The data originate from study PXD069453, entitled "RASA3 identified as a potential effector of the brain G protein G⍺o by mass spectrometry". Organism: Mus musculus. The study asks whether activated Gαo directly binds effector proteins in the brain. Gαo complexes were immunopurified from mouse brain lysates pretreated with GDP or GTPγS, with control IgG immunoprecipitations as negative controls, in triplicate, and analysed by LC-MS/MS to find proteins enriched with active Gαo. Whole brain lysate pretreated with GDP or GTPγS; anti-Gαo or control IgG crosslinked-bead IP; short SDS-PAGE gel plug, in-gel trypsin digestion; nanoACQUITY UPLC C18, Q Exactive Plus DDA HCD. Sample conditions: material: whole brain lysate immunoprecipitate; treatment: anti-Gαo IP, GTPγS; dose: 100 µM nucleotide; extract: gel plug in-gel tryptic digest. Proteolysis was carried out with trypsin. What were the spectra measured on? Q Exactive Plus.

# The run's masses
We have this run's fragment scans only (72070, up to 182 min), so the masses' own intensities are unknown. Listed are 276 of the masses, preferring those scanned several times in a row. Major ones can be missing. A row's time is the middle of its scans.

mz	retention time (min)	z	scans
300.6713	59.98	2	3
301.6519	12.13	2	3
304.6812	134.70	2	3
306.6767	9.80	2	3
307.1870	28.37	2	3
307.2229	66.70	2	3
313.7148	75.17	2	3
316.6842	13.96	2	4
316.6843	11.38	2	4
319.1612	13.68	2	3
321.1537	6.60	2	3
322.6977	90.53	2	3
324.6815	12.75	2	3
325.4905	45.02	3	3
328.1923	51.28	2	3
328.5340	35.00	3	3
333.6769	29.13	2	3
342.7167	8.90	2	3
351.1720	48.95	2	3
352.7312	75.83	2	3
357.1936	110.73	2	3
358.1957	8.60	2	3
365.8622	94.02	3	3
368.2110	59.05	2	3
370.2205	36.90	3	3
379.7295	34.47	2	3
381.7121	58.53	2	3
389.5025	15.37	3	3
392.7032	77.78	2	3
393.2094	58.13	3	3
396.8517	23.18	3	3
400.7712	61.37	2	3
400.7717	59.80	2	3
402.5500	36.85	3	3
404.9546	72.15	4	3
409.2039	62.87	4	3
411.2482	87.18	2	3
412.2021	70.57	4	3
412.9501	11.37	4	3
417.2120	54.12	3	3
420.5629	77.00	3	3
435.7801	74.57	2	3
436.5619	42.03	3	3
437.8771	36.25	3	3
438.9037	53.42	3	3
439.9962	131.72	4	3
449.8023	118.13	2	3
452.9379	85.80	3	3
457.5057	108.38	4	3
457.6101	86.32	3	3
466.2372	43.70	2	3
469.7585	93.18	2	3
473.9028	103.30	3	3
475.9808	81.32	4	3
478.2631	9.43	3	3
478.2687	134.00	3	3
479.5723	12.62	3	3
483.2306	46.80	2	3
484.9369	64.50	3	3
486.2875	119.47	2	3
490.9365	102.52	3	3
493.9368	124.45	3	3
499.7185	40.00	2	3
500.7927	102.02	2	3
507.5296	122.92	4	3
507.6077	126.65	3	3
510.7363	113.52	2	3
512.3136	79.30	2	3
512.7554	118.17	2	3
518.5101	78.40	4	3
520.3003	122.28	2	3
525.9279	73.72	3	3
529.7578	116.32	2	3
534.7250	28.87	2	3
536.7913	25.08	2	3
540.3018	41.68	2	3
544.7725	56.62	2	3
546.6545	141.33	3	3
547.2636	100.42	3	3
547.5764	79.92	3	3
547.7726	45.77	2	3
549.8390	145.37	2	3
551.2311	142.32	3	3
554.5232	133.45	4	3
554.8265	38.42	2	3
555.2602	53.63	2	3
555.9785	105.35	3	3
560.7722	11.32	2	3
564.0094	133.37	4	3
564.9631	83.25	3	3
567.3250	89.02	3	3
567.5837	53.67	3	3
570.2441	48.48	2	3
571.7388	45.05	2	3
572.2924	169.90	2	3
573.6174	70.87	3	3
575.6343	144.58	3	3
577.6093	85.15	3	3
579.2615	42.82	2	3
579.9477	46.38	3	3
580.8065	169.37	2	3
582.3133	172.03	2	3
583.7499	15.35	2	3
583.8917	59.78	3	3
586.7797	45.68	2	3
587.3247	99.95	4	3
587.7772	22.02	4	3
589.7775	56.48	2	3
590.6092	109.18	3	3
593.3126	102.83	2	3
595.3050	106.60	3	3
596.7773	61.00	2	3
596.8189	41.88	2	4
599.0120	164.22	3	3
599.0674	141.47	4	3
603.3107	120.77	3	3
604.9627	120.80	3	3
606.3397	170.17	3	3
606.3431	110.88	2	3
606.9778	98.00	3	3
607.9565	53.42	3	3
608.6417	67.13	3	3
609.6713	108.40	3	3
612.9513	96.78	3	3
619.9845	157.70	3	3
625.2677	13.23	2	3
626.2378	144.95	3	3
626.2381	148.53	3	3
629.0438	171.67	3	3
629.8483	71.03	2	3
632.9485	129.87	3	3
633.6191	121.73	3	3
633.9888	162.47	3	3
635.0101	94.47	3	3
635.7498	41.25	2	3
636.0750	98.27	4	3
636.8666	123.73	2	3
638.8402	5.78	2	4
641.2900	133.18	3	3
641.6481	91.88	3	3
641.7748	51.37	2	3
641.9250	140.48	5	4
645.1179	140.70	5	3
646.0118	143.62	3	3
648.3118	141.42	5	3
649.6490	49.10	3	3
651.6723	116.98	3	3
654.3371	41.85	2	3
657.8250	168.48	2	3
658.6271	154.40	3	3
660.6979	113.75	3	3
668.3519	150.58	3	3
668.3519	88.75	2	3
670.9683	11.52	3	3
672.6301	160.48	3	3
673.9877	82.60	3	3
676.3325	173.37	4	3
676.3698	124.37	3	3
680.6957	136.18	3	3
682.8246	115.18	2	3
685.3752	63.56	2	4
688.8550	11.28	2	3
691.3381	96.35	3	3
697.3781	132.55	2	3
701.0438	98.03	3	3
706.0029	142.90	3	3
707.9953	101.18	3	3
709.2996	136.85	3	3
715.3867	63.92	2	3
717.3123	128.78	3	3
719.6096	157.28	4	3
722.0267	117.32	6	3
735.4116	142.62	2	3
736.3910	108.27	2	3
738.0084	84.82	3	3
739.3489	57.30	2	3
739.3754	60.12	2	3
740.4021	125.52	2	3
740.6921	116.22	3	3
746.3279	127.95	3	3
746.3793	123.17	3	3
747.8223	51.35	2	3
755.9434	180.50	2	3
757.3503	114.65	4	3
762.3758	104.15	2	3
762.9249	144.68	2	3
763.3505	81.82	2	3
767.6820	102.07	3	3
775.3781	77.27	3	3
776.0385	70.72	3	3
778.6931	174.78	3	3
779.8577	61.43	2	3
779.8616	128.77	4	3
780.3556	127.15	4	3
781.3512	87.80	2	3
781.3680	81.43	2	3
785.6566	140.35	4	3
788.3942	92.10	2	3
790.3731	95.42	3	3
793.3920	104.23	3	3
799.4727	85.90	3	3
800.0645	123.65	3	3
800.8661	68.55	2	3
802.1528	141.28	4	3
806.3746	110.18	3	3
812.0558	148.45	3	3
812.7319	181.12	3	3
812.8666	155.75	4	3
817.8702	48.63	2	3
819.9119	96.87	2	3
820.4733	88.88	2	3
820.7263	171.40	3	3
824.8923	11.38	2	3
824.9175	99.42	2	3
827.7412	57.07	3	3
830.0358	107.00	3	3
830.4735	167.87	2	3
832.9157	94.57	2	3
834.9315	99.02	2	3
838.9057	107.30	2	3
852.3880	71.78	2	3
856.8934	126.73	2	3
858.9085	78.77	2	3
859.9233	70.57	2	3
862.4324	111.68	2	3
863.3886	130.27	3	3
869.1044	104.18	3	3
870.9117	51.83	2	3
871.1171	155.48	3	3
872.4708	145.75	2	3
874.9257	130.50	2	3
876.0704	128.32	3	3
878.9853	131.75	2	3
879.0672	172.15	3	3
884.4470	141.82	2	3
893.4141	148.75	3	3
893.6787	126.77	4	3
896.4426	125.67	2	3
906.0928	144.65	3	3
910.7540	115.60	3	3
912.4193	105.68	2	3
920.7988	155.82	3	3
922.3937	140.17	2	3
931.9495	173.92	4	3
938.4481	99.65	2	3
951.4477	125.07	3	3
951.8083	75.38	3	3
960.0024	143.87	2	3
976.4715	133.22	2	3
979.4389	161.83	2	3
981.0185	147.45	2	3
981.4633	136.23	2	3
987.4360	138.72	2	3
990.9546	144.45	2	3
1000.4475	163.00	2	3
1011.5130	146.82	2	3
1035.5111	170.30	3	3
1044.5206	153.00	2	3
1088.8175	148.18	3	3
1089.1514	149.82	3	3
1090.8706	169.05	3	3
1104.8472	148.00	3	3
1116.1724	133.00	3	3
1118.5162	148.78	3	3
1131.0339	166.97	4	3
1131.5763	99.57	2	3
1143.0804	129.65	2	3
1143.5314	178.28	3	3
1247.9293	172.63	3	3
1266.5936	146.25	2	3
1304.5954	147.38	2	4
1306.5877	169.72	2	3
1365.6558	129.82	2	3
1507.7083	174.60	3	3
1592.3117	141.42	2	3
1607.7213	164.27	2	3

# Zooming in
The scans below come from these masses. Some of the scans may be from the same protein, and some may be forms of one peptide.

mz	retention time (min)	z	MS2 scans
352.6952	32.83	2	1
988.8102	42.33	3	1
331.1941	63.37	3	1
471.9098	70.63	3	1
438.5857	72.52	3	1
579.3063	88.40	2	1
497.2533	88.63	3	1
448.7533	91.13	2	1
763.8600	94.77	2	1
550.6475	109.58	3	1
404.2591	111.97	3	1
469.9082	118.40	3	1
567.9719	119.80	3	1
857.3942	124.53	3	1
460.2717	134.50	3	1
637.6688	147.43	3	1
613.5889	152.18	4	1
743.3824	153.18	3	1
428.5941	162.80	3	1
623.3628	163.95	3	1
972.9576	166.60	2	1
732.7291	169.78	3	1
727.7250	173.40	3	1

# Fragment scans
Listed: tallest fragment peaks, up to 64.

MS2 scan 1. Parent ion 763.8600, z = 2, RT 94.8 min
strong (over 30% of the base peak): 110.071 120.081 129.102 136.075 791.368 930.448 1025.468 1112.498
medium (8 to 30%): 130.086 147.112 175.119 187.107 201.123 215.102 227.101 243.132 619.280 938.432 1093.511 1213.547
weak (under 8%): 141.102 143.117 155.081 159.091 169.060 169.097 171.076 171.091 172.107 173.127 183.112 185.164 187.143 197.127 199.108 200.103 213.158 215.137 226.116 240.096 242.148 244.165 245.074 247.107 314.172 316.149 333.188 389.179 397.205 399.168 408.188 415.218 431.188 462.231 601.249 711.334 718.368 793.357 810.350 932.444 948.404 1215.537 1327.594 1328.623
Best candidate: VDVTSSFPMTETGR
Estimated probability: 0.99
Runners-up: none found
Marked peaks: y1 +R (175.119), y3 +TG (333.188), y4 +E (462.231), y7 +PMT (791.368), y8 +F (938.432), y9 +S (1025.468), y10 +S (1112.498), y11 +T (1213.547), b2 +VD (215.102), b3 +V (314.172), b4 +T (415.218), b4-H2O (397.205), a2 (187.107), int VT-CO (173.127), int VT-H2O (183.112), int VT (201.123), int DVT (316.149), immonium F (120.081)

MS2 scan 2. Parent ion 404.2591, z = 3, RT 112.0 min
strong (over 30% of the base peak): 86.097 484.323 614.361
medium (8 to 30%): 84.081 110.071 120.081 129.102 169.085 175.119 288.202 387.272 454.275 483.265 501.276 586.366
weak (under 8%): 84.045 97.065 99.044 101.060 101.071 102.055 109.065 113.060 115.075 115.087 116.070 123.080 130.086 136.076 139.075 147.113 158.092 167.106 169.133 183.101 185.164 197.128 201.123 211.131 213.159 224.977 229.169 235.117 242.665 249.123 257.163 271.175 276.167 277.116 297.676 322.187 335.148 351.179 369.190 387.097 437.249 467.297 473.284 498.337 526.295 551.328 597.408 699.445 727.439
Best candidate: RGVTSILPVLR
Estimated probability: 0.99
Runners-up: none found
Marked peaks: y1 +R (175.119), y2 +L (288.202), y3 +V (387.272), y4 +P (484.323), y4²⁺ (242.665), y5 +L (597.408), b5 (501.276), b6 +I (614.361), b7 +L (727.439), y1-NH3 (158.092), y2-NH3 (271.175), y4-NH3 (467.297), b5-H2O (483.265), a5 (473.284), a6 (586.366), a7 (699.445), int PV-CO (169.133), int VL-CO (185.164), int PV (197.128), int VT (201.123), int VL (213.159), immonium L/I (86.097)

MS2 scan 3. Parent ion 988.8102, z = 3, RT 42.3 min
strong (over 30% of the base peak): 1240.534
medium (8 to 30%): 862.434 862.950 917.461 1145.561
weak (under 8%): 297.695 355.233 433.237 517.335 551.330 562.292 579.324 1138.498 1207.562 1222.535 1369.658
Best candidate: LQEDLQSEHC(cam)QYLQDLEQKFREK
Estimated probability: 0.60
Runners-up: anything else 0.40
Marked peaks: y4 (579.324), y13²⁺ (862.950), b10 (1240.534), y4-NH3 (562.292), b10-H2O (1222.535)

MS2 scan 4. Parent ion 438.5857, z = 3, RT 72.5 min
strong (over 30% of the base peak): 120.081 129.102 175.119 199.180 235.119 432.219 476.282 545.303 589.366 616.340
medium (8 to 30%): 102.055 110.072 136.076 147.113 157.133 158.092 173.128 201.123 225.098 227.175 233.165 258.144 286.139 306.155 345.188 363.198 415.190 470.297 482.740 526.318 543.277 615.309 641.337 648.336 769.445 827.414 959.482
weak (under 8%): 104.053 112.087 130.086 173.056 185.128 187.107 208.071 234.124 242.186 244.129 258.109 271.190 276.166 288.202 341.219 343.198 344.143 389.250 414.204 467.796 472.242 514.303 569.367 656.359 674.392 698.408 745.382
Best candidate: KLEVNEAELLR
Estimated probability: 0.65
Runners-up: anything else 0.35
Marked peaks: y1 +R (175.119), y2 +L (288.202), b2 +KL (242.186), b4 +EV (470.297), y1-NH3 (158.092), y7-NH3 (827.414), immonium E (102.055), immonium R-NH3 (112.087)

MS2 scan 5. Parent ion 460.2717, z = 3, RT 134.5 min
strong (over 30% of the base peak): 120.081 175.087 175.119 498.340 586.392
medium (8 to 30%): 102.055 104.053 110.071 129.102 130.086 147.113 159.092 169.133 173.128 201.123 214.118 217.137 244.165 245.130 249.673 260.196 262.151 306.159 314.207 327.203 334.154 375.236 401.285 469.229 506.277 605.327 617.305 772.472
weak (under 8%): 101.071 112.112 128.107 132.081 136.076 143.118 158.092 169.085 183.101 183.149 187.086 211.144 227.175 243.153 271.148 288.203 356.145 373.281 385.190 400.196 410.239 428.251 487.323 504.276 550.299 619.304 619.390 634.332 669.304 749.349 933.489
Best candidate: LPEELAEVPLIR
Estimated probability: 0.99
Runners-up: none found
Marked peaks: y1 +R (175.119), y2 +I (288.203), y3 +L (401.285), y4 +P (498.340), y4²⁺ (249.673), b2 +LP (211.144), b4 +EE (469.229), y1-NH3 (158.092), a2 (183.149), immonium E (102.055)

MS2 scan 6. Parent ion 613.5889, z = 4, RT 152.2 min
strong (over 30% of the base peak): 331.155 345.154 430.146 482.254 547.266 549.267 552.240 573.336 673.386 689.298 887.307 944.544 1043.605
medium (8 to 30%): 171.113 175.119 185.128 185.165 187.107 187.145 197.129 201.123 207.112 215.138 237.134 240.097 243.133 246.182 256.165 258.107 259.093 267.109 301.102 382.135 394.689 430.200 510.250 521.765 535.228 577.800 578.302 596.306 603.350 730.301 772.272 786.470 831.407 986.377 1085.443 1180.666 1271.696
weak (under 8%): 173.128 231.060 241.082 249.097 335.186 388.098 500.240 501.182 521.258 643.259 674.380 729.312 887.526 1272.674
Best candidate: HEDLGHVALSLVHVGTLGIEQVK
Estimated probability: 0.99
Runners-up: none found
Marked peaks: y2 +VK (246.182), y6 (673.386), y7 +L (786.470), y8 +T (887.526), y9 +G (944.544), y10 +V (1043.605), y11 +H (1180.666), b2 +HE (267.109), b3 +D (382.135), b5 +LG (552.240), b6 +H (689.298), b6²⁺ (345.154), b7²⁺ +V (394.689), b8²⁺ +A (430.200), b2-H2O (249.097), b10-H2O²⁺ (521.258), b11-H2O²⁺ (577.800)

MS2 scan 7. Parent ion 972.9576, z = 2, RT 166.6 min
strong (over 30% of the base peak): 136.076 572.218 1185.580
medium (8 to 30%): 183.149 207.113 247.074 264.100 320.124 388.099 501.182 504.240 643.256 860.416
Best candidate: DGFLADQLDPIYVAYNM
Estimated probability: 0.90
Runners-up: none found
Marked peaks: y2 +NM (264.100), b3 +DGF (320.124), b5 +LA (504.240), b8 +DQL (860.416), b11 +DPI (1185.580), y2-NH3 (247.074), immonium Y (136.076)

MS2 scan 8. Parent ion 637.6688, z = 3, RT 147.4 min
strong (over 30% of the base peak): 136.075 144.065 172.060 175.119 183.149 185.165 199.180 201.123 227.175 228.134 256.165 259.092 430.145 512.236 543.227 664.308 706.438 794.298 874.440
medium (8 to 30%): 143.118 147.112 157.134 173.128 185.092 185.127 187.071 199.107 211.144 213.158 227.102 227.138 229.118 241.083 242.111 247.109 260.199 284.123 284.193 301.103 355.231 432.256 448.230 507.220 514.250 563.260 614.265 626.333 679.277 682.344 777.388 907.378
Best candidate: LIPEGIDIGEPLTDC(cam)LR
Estimated probability: 0.90
Runners-up: none found
Marked peaks: y1 +R (175.119), y3 +C(cam)L (448.230), y4 +D (563.260), y5 +T (664.308), y6 +L (777.388), y7 +P (874.440), b2 +LI (227.175), a2 (199.180), int PEG (284.123), int PEGID (512.236)

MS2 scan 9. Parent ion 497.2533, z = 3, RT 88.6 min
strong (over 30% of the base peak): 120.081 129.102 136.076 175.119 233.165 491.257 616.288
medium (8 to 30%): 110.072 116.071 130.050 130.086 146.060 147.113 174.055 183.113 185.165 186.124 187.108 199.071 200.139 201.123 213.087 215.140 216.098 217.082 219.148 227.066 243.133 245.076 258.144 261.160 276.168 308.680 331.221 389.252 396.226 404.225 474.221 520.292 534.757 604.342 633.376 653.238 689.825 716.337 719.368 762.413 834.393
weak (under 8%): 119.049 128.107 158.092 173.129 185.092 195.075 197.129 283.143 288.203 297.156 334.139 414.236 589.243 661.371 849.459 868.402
Best candidate: QVSVLEDDLSQTR
Estimated probability: 0.99
Runners-up: none found
Marked peaks: y1 +R (175.119), y2 +T (276.168), y3 +Q (404.225), y4 +S (491.257), y5 +L (604.342), y6 +D (719.368), y7 +D (834.393), b4 (414.236), y1-NH3 (158.092), b3-H2O (297.156), b4-H2O (396.226), b8-H2O (868.402), a2 (200.139)

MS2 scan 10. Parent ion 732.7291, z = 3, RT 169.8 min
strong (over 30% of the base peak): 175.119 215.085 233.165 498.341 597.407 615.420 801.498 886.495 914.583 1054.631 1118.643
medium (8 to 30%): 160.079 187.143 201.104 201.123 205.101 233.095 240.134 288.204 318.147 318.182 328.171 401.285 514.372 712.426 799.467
Best candidate: LFGFLGSLLTTC(cam)SSDVPLLR
Estimated probability: 0.90
Runners-up: none found
Marked peaks: y1 +R (175.119), y2 +L (288.204), y3 +L (401.285), y4 +P (498.341), y5 +V (597.407), y6 +D (712.426), y7 +S (799.467), y8 +S (886.495), b3 +LFG (318.182), a2 (233.165), int SL (201.123)

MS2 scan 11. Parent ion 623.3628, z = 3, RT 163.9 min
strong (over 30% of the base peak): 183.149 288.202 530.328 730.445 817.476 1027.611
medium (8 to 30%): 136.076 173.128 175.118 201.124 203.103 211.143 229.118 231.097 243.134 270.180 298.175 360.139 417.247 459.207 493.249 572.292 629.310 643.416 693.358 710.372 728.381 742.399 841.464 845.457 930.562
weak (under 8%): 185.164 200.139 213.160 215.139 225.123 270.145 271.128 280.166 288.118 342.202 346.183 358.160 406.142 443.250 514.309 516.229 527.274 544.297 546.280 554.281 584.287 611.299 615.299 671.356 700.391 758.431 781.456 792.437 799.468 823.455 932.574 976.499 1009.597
Best candidate: TEEVLVGLPLSSIIEIR
Estimated probability: 0.99
Runners-up: none found
Marked peaks: y1 +R (175.118), y2 +I (288.202), y3 +E (417.247), y4 +I (530.328), y5 +I (643.416), y6 +S (730.445), y7 +S (817.476), y8 +L (930.562), y9 +P (1027.611), y9²⁺ (514.309), b2 +TE (231.097), b3 +E (360.139), b4 +V (459.207), b5 +L (572.292), b6 +V (671.356), b7 +G (728.381), b8 +L (841.464), y7-H2O (799.468), y9-H2O (1009.597), b5-H2O (554.281), b7-H2O (710.372), b8-H2O (823.455), a2 (203.103), a5 (544.297), a7 (700.391), int LS-CO (173.128), int LP-CO (183.149), int VL-CO (185.164), int LS (201.124), int LP (211.143), int VL (213.160), int IE-CO (215.139), int IE-H2O (225.123), int EV (229.118), int IE (243.134), int LVG (270.180), int PLS-H2O (280.166), int PLS (298.175), int EVL (342.202), int EEV (358.160), int SIIE (443.250)

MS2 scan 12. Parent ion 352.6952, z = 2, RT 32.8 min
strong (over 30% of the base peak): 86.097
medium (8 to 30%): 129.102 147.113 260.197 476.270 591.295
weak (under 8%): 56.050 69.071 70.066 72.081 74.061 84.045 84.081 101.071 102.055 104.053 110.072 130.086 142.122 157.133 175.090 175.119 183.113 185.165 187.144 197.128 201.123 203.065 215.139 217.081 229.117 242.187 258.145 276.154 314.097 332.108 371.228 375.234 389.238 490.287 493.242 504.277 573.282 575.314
Best candidate: no confident match

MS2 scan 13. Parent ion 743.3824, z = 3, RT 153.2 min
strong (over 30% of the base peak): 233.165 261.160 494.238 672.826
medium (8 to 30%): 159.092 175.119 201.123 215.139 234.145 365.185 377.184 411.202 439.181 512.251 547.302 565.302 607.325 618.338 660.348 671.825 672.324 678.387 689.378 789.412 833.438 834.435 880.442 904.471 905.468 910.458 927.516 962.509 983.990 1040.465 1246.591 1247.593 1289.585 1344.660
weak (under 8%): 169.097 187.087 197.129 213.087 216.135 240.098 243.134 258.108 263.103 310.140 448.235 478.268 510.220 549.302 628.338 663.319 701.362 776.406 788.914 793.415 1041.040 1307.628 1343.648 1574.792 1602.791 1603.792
Best candidate: FLFNELRPAVC(cam)SDLSIMSK with an M+1 precursor
Estimated probability: 0.99
Runners-up: none found
Marked peaks: y2 +SK (234.145), y3 +M (365.185), y4 +I (478.268), y5 +S (565.302), y6 +L (678.387), y7 +D (793.415), y8 +S (880.442), y9 +C(cam) (1040.465), y12 +PAV (1307.628), y14²⁺ +LR (788.914), y16²⁺ +NE (910.458), y17²⁺ +F (983.990), b2 +FL (261.160), y2-H2O (216.135), a2 (233.165), y14²⁺ isotope (789.412)

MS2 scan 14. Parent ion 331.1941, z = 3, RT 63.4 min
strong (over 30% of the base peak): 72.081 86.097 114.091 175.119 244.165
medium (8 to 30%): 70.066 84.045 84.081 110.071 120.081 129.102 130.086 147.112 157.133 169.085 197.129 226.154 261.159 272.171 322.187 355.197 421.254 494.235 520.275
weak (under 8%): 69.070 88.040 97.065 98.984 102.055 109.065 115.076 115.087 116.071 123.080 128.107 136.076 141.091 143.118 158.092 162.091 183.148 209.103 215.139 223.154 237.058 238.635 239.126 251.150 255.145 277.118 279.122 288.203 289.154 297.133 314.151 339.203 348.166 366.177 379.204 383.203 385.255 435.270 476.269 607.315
Best candidate: HLDQIIPR
Estimated probability: 0.98
Runners-up: none found
Marked peaks: y1 +R (175.119), y2 +P (272.171), y3 +I (385.255), b2 +HL (251.150), b3 +D (366.177), b4 +Q (494.235), b5 +I (607.315), y1-NH3 (158.092), y2-NH3 (255.145), b3-H2O (348.166), a2 (223.154), immonium P (70.066), immonium Q-NH3 (84.045), immonium L/I (86.097), immonium D (88.040), immonium H (110.071)

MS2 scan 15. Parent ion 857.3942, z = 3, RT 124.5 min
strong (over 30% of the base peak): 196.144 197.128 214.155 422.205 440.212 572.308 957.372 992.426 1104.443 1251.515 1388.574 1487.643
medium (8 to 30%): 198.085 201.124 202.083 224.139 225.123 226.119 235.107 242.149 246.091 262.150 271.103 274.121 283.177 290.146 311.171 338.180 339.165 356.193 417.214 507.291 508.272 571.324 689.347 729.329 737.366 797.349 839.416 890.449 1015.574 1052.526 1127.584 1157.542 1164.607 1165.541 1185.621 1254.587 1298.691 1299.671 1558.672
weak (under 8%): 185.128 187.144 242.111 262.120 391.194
Best candidate: QLNTIQNAEAVHFFC(cam)NYEESR
Estimated probability: 0.99
Runners-up: none found
Marked peaks: y2 +SR (262.150), y3 +E (391.194), y6 +NYE (797.349), y7 +C(cam) (957.372), y8 +F (1104.443), y9 +F (1251.515), y10 +H (1388.574), y11 +V (1487.643), y12 +A (1558.672), b2 +QL (242.149), b3 +N (356.193), y16-NH3²⁺ (992.426), b2-H2O (224.139), b2-NH3 (225.123), b3-H2O (338.180), b3-NH3 (339.165), b4-NH3 (440.212), b11-H2O (1164.607), a2 (214.155)

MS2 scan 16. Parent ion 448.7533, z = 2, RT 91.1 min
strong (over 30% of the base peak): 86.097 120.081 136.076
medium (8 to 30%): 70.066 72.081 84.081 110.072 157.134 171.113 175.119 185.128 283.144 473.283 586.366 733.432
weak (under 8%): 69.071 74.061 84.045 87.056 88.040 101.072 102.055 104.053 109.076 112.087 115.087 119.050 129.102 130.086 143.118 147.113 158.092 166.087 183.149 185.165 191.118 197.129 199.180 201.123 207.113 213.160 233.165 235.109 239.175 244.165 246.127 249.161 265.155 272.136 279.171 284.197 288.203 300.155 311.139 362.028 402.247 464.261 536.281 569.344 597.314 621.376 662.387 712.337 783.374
Best candidate: YFIALNR
Estimated probability: 0.99
Runners-up: none found
Marked peaks: y1 +R (175.119), y3 +LN (402.247), y4 +A (473.283), y5 +I (586.366), y6 +F (733.432), b2 +YF (311.139), y1-NH3 (158.092), y2-NH3 (272.136), y5-NH3 (569.344), a2 (283.144), int IA-CO (157.134), int IA (185.128), immonium L/I (86.097), immonium N (87.056), immonium R-NH3 (112.087), immonium F (120.081), immonium Y (136.076)

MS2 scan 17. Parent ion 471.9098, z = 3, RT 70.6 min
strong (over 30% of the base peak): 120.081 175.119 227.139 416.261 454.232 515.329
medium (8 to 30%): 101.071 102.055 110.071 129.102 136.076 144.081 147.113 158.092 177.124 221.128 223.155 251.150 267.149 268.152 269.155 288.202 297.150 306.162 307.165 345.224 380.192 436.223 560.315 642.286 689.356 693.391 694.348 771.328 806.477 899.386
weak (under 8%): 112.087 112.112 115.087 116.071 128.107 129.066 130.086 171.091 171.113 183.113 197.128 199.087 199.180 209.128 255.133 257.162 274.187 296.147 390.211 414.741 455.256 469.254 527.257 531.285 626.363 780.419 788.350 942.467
Best candidate: LHEFDEQVAAVR
Estimated probability: 0.99
Runners-up: none found
Marked peaks: y1 +R (175.119), y2 +V (274.187), y3 +A (345.224), y4 +A (416.261), y5 +V (515.329), b2 +LH (251.150), b3 +E (380.192), b4 +F (527.257), b5 +D (642.286), b6 +E (771.328), b7 +Q (899.386), y1-NH3 (158.092), y2-NH3 (257.162), y6-NH3 (626.363), a2 (223.155), int VA (171.113), immonium Q (101.071), immonium E (102.055), immonium H (110.071), immonium R-NH3 (112.087), immonium F (120.081)

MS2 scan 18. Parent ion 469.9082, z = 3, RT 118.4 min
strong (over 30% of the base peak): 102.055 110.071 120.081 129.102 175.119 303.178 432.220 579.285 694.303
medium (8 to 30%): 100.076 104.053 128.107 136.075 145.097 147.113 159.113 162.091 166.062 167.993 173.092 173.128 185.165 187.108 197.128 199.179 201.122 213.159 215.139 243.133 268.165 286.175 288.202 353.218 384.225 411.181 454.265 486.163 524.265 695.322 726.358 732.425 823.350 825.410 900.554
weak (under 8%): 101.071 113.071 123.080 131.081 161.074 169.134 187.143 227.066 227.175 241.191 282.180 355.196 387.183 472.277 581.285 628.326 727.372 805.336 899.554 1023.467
Best candidate: ATIVSLEDFEQR
Estimated probability: 0.99
Runners-up: none found
Marked peaks: y1 +R (175.119), y2 +Q (303.178), y3 +E (432.220), y4 +F (579.285), y5 +D (694.303), y6 +E (823.350), y8 +SL (1023.467), b2 +AT (173.092), b3 +I (286.175), b5 +VS (472.277), y6-H2O (805.336), b3-H2O (268.165), b5-H2O (454.265), a2 (145.097), immonium Q (101.071), immonium E (102.055), immonium F (120.081)

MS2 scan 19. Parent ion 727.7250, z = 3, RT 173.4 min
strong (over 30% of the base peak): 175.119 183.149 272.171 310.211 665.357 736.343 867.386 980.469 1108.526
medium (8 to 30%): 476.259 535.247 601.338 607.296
Best candidate: QSPAPALPIVVQLMEMGFPR
Estimated probability: 0.90
Runners-up: none found
Marked peaks: y1 +R (175.119), y2 +P (272.171), y4 +GF (476.259), y5 +M (607.296), y6 +E (736.343), y7 +M (867.386), y8 +L (980.469), y9 +Q (1108.526), b7 (665.357), b6-NH3 (535.247), int PIV (310.211)

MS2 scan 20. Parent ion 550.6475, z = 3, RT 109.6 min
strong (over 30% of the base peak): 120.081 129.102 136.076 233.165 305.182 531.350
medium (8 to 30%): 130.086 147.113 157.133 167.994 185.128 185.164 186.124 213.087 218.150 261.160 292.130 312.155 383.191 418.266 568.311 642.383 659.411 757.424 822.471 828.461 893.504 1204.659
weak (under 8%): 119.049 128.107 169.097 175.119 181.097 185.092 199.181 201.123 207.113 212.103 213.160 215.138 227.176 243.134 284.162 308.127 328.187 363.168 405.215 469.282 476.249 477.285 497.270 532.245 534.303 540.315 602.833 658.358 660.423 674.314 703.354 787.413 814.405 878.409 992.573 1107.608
Best candidate: FIGKPDVAYQLISAK
Estimated probability: 0.99
Runners-up: none found
Marked peaks: y1 +K (147.113), y2 +A (218.150), y3 +S (305.182), y4 +I (418.266), y5 +L (531.350), y6 +Q (659.411), y7 +Y (822.471), y8 +A (893.504), y9 +V (992.573), y10 +D (1107.608), y11 +P (1204.659), y11²⁺ (602.833), b2 +FI (261.160), b6 (658.358), b7 +V (757.424), b8 +A (828.461), y1-H2O (129.102), y1-NH3 (130.086), y2-NH3 (201.123), y6-NH3 (642.383), a2 (233.165), int PD-CO (185.092), int GK (186.124), int LI-CO (199.181), int PD (213.087), int LI (227.176), int YQ (292.130), int PDV (312.155), int AYQ (363.168), int PDVA (383.191), int YQL (405.215), int AYQL (476.249), int PDVAYQ (674.314), immonium F (120.081), immonium Y (136.076)

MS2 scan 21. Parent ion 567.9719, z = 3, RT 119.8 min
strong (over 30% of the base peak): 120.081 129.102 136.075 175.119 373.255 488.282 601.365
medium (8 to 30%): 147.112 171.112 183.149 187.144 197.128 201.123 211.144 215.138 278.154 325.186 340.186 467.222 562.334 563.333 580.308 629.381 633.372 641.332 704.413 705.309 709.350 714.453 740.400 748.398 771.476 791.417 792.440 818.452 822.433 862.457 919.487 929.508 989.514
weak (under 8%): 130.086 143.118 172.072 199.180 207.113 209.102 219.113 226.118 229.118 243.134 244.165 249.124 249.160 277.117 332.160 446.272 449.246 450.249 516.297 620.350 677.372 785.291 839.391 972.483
Best candidate: DKDTLSIHYLMLPR
Estimated probability: 0.70
Runners-up: anything else 0.30
Marked peaks: y1 +R (175.119), y4 +MLP (516.297), y5 +L (629.381), y6 +Y (792.440), y7 +H (929.508), b2-H2O (226.118), immonium Y (136.075)

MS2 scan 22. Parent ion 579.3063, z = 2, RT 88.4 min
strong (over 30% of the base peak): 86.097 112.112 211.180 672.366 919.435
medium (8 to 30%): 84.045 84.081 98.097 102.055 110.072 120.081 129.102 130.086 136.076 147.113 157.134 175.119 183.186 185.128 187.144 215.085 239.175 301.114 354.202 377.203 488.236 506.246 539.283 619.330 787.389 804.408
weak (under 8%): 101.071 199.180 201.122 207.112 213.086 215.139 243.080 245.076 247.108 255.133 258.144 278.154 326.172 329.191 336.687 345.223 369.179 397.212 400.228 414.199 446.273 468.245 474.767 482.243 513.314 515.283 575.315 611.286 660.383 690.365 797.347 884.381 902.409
Best candidate: no reliable match

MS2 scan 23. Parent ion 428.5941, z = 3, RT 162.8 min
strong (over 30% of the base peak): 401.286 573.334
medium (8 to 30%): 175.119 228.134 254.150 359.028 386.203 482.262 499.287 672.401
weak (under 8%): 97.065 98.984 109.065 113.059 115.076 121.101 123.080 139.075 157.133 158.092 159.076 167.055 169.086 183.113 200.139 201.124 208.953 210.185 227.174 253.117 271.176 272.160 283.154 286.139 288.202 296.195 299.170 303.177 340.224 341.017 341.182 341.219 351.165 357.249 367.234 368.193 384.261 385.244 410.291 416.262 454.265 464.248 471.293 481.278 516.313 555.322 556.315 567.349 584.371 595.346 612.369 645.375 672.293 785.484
Best candidate: ISALNIVGDLLR
Estimated probability: 0.99
Runners-up: none found
Marked peaks: y1 +R (175.119), y2 +L (288.202), y3 +L (401.286), y4 +D (516.313), y5 +G (573.334), y6 +V (672.401), y7 +I (785.484), b2 +IS (201.124), b3 +A (272.160), b4 +L (385.244), b5 +N (499.287), b6 +I (612.369), y1-NH3 (158.092), y2-NH3 (271.176), y3-NH3 (384.261), y5-H2O (555.322), b2-H2O (183.113), b3-H2O (254.150), b4-H2O (367.234), b5-H2O (481.278), b5-NH3 (482.262), b6-NH3 (595.346), a4 (357.249), a5 (471.293), int SA (159.076), int LN-CO (200.139), int LL (227.174), int LN (228.134), int GDL (286.139), int ALN (299.170), int LNI (341.219), int SALN (386.203)

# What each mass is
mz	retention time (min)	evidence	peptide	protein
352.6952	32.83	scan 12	unlabelled	-
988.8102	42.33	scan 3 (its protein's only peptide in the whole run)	LQEDLQSEHC(cam)QYLQDLEQKFREK (uncertain)	Pcnt, if the peptide is right (rests on one peptide)
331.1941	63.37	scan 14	HLDQIIPR	Gcn1
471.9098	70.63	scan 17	LHEFDEQVAAVR	Herc2
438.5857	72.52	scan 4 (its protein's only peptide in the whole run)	KLEVNEAELLR (uncertain)	Cavin1, if the peptide is right (rests on one peptide)
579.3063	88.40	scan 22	unlabelled	-
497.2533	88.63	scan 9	QVSVLEDDLSQTR	Ndel1
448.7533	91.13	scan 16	YFIALNR	Herc2
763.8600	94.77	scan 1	VDVTSSFPMTETGR	a variant or close relative of Lrch3
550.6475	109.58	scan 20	FIGKPDVAYQLISAK	Snap47
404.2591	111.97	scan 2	RGVTSILPVLR	Gcn1
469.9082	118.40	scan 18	ATIVSLEDFEQR	Ndel1
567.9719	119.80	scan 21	DKDTLSIHYLMLPR (uncertain)	Iars1, if the peptide is right
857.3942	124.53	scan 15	QLNTIQNAEAVHFFC(cam)NYEESR	Abat
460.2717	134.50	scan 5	LPEELAEVPLIR	Lrch3
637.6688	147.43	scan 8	LIPEGIDIGEPLTDC(cam)LR	Herc2
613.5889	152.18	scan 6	HEDLGHVALSLVHVGTLGIEQVK	Herc2
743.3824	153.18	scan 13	FLFNELRPAVC(cam)SDLSIMSK with an M+1 precursor	Herc2
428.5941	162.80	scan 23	ISALNIVGDLLR	Ndel1 (or a close relative)
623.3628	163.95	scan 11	TEEVLVGLPLSSIIEIR	Snap47
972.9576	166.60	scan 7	DGFLADQLDPIYVAYNM	Dip2a
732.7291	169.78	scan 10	LFGFLGSLLTTC(cam)SSDVPLLR	Herc2
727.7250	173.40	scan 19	QSPAPALPIVVQLMEMGFPR	Herc2

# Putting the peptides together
- Scans 1 and 5: 2 peptides of DISP complex protein LRCH3 (Lrch3, Q8BVU0) or of its close relatives.
- Scans 2 and 14: 2 peptides of Stalled ribosome sensor GCN1 (Gcn1, E9PVA8). These scans cover residues 705-712 and 2259-2269 of its 2671 residues.
- Scans 6, 8, 10, 13, 16, 17 and 19: 7 peptides of E3 ubiquitin-protein ligase HERC2 (Herc2, Q4U2R1). These scans cover residues 151-157, 1448-1470, 1516-1534, 1700-1716, 2101-2120, 2454-2473 and 4641-4652 of its 4836 residues.
- Scans 9, 18 and 23: 3 peptides of Nuclear distribution protein nudE-like 1 (Ndel1, Q9ERR1). These scans cover residues 93-105, 131-142 and 250-261 of its 345 residues. 1 of the peptides could also come from a close relative.
- Scans 11 and 20: 2 peptides of Synaptosomal-associated protein 47 (Snap47, Q8R570). These scans cover residues 41-57 and 271-285 of its 413 residues.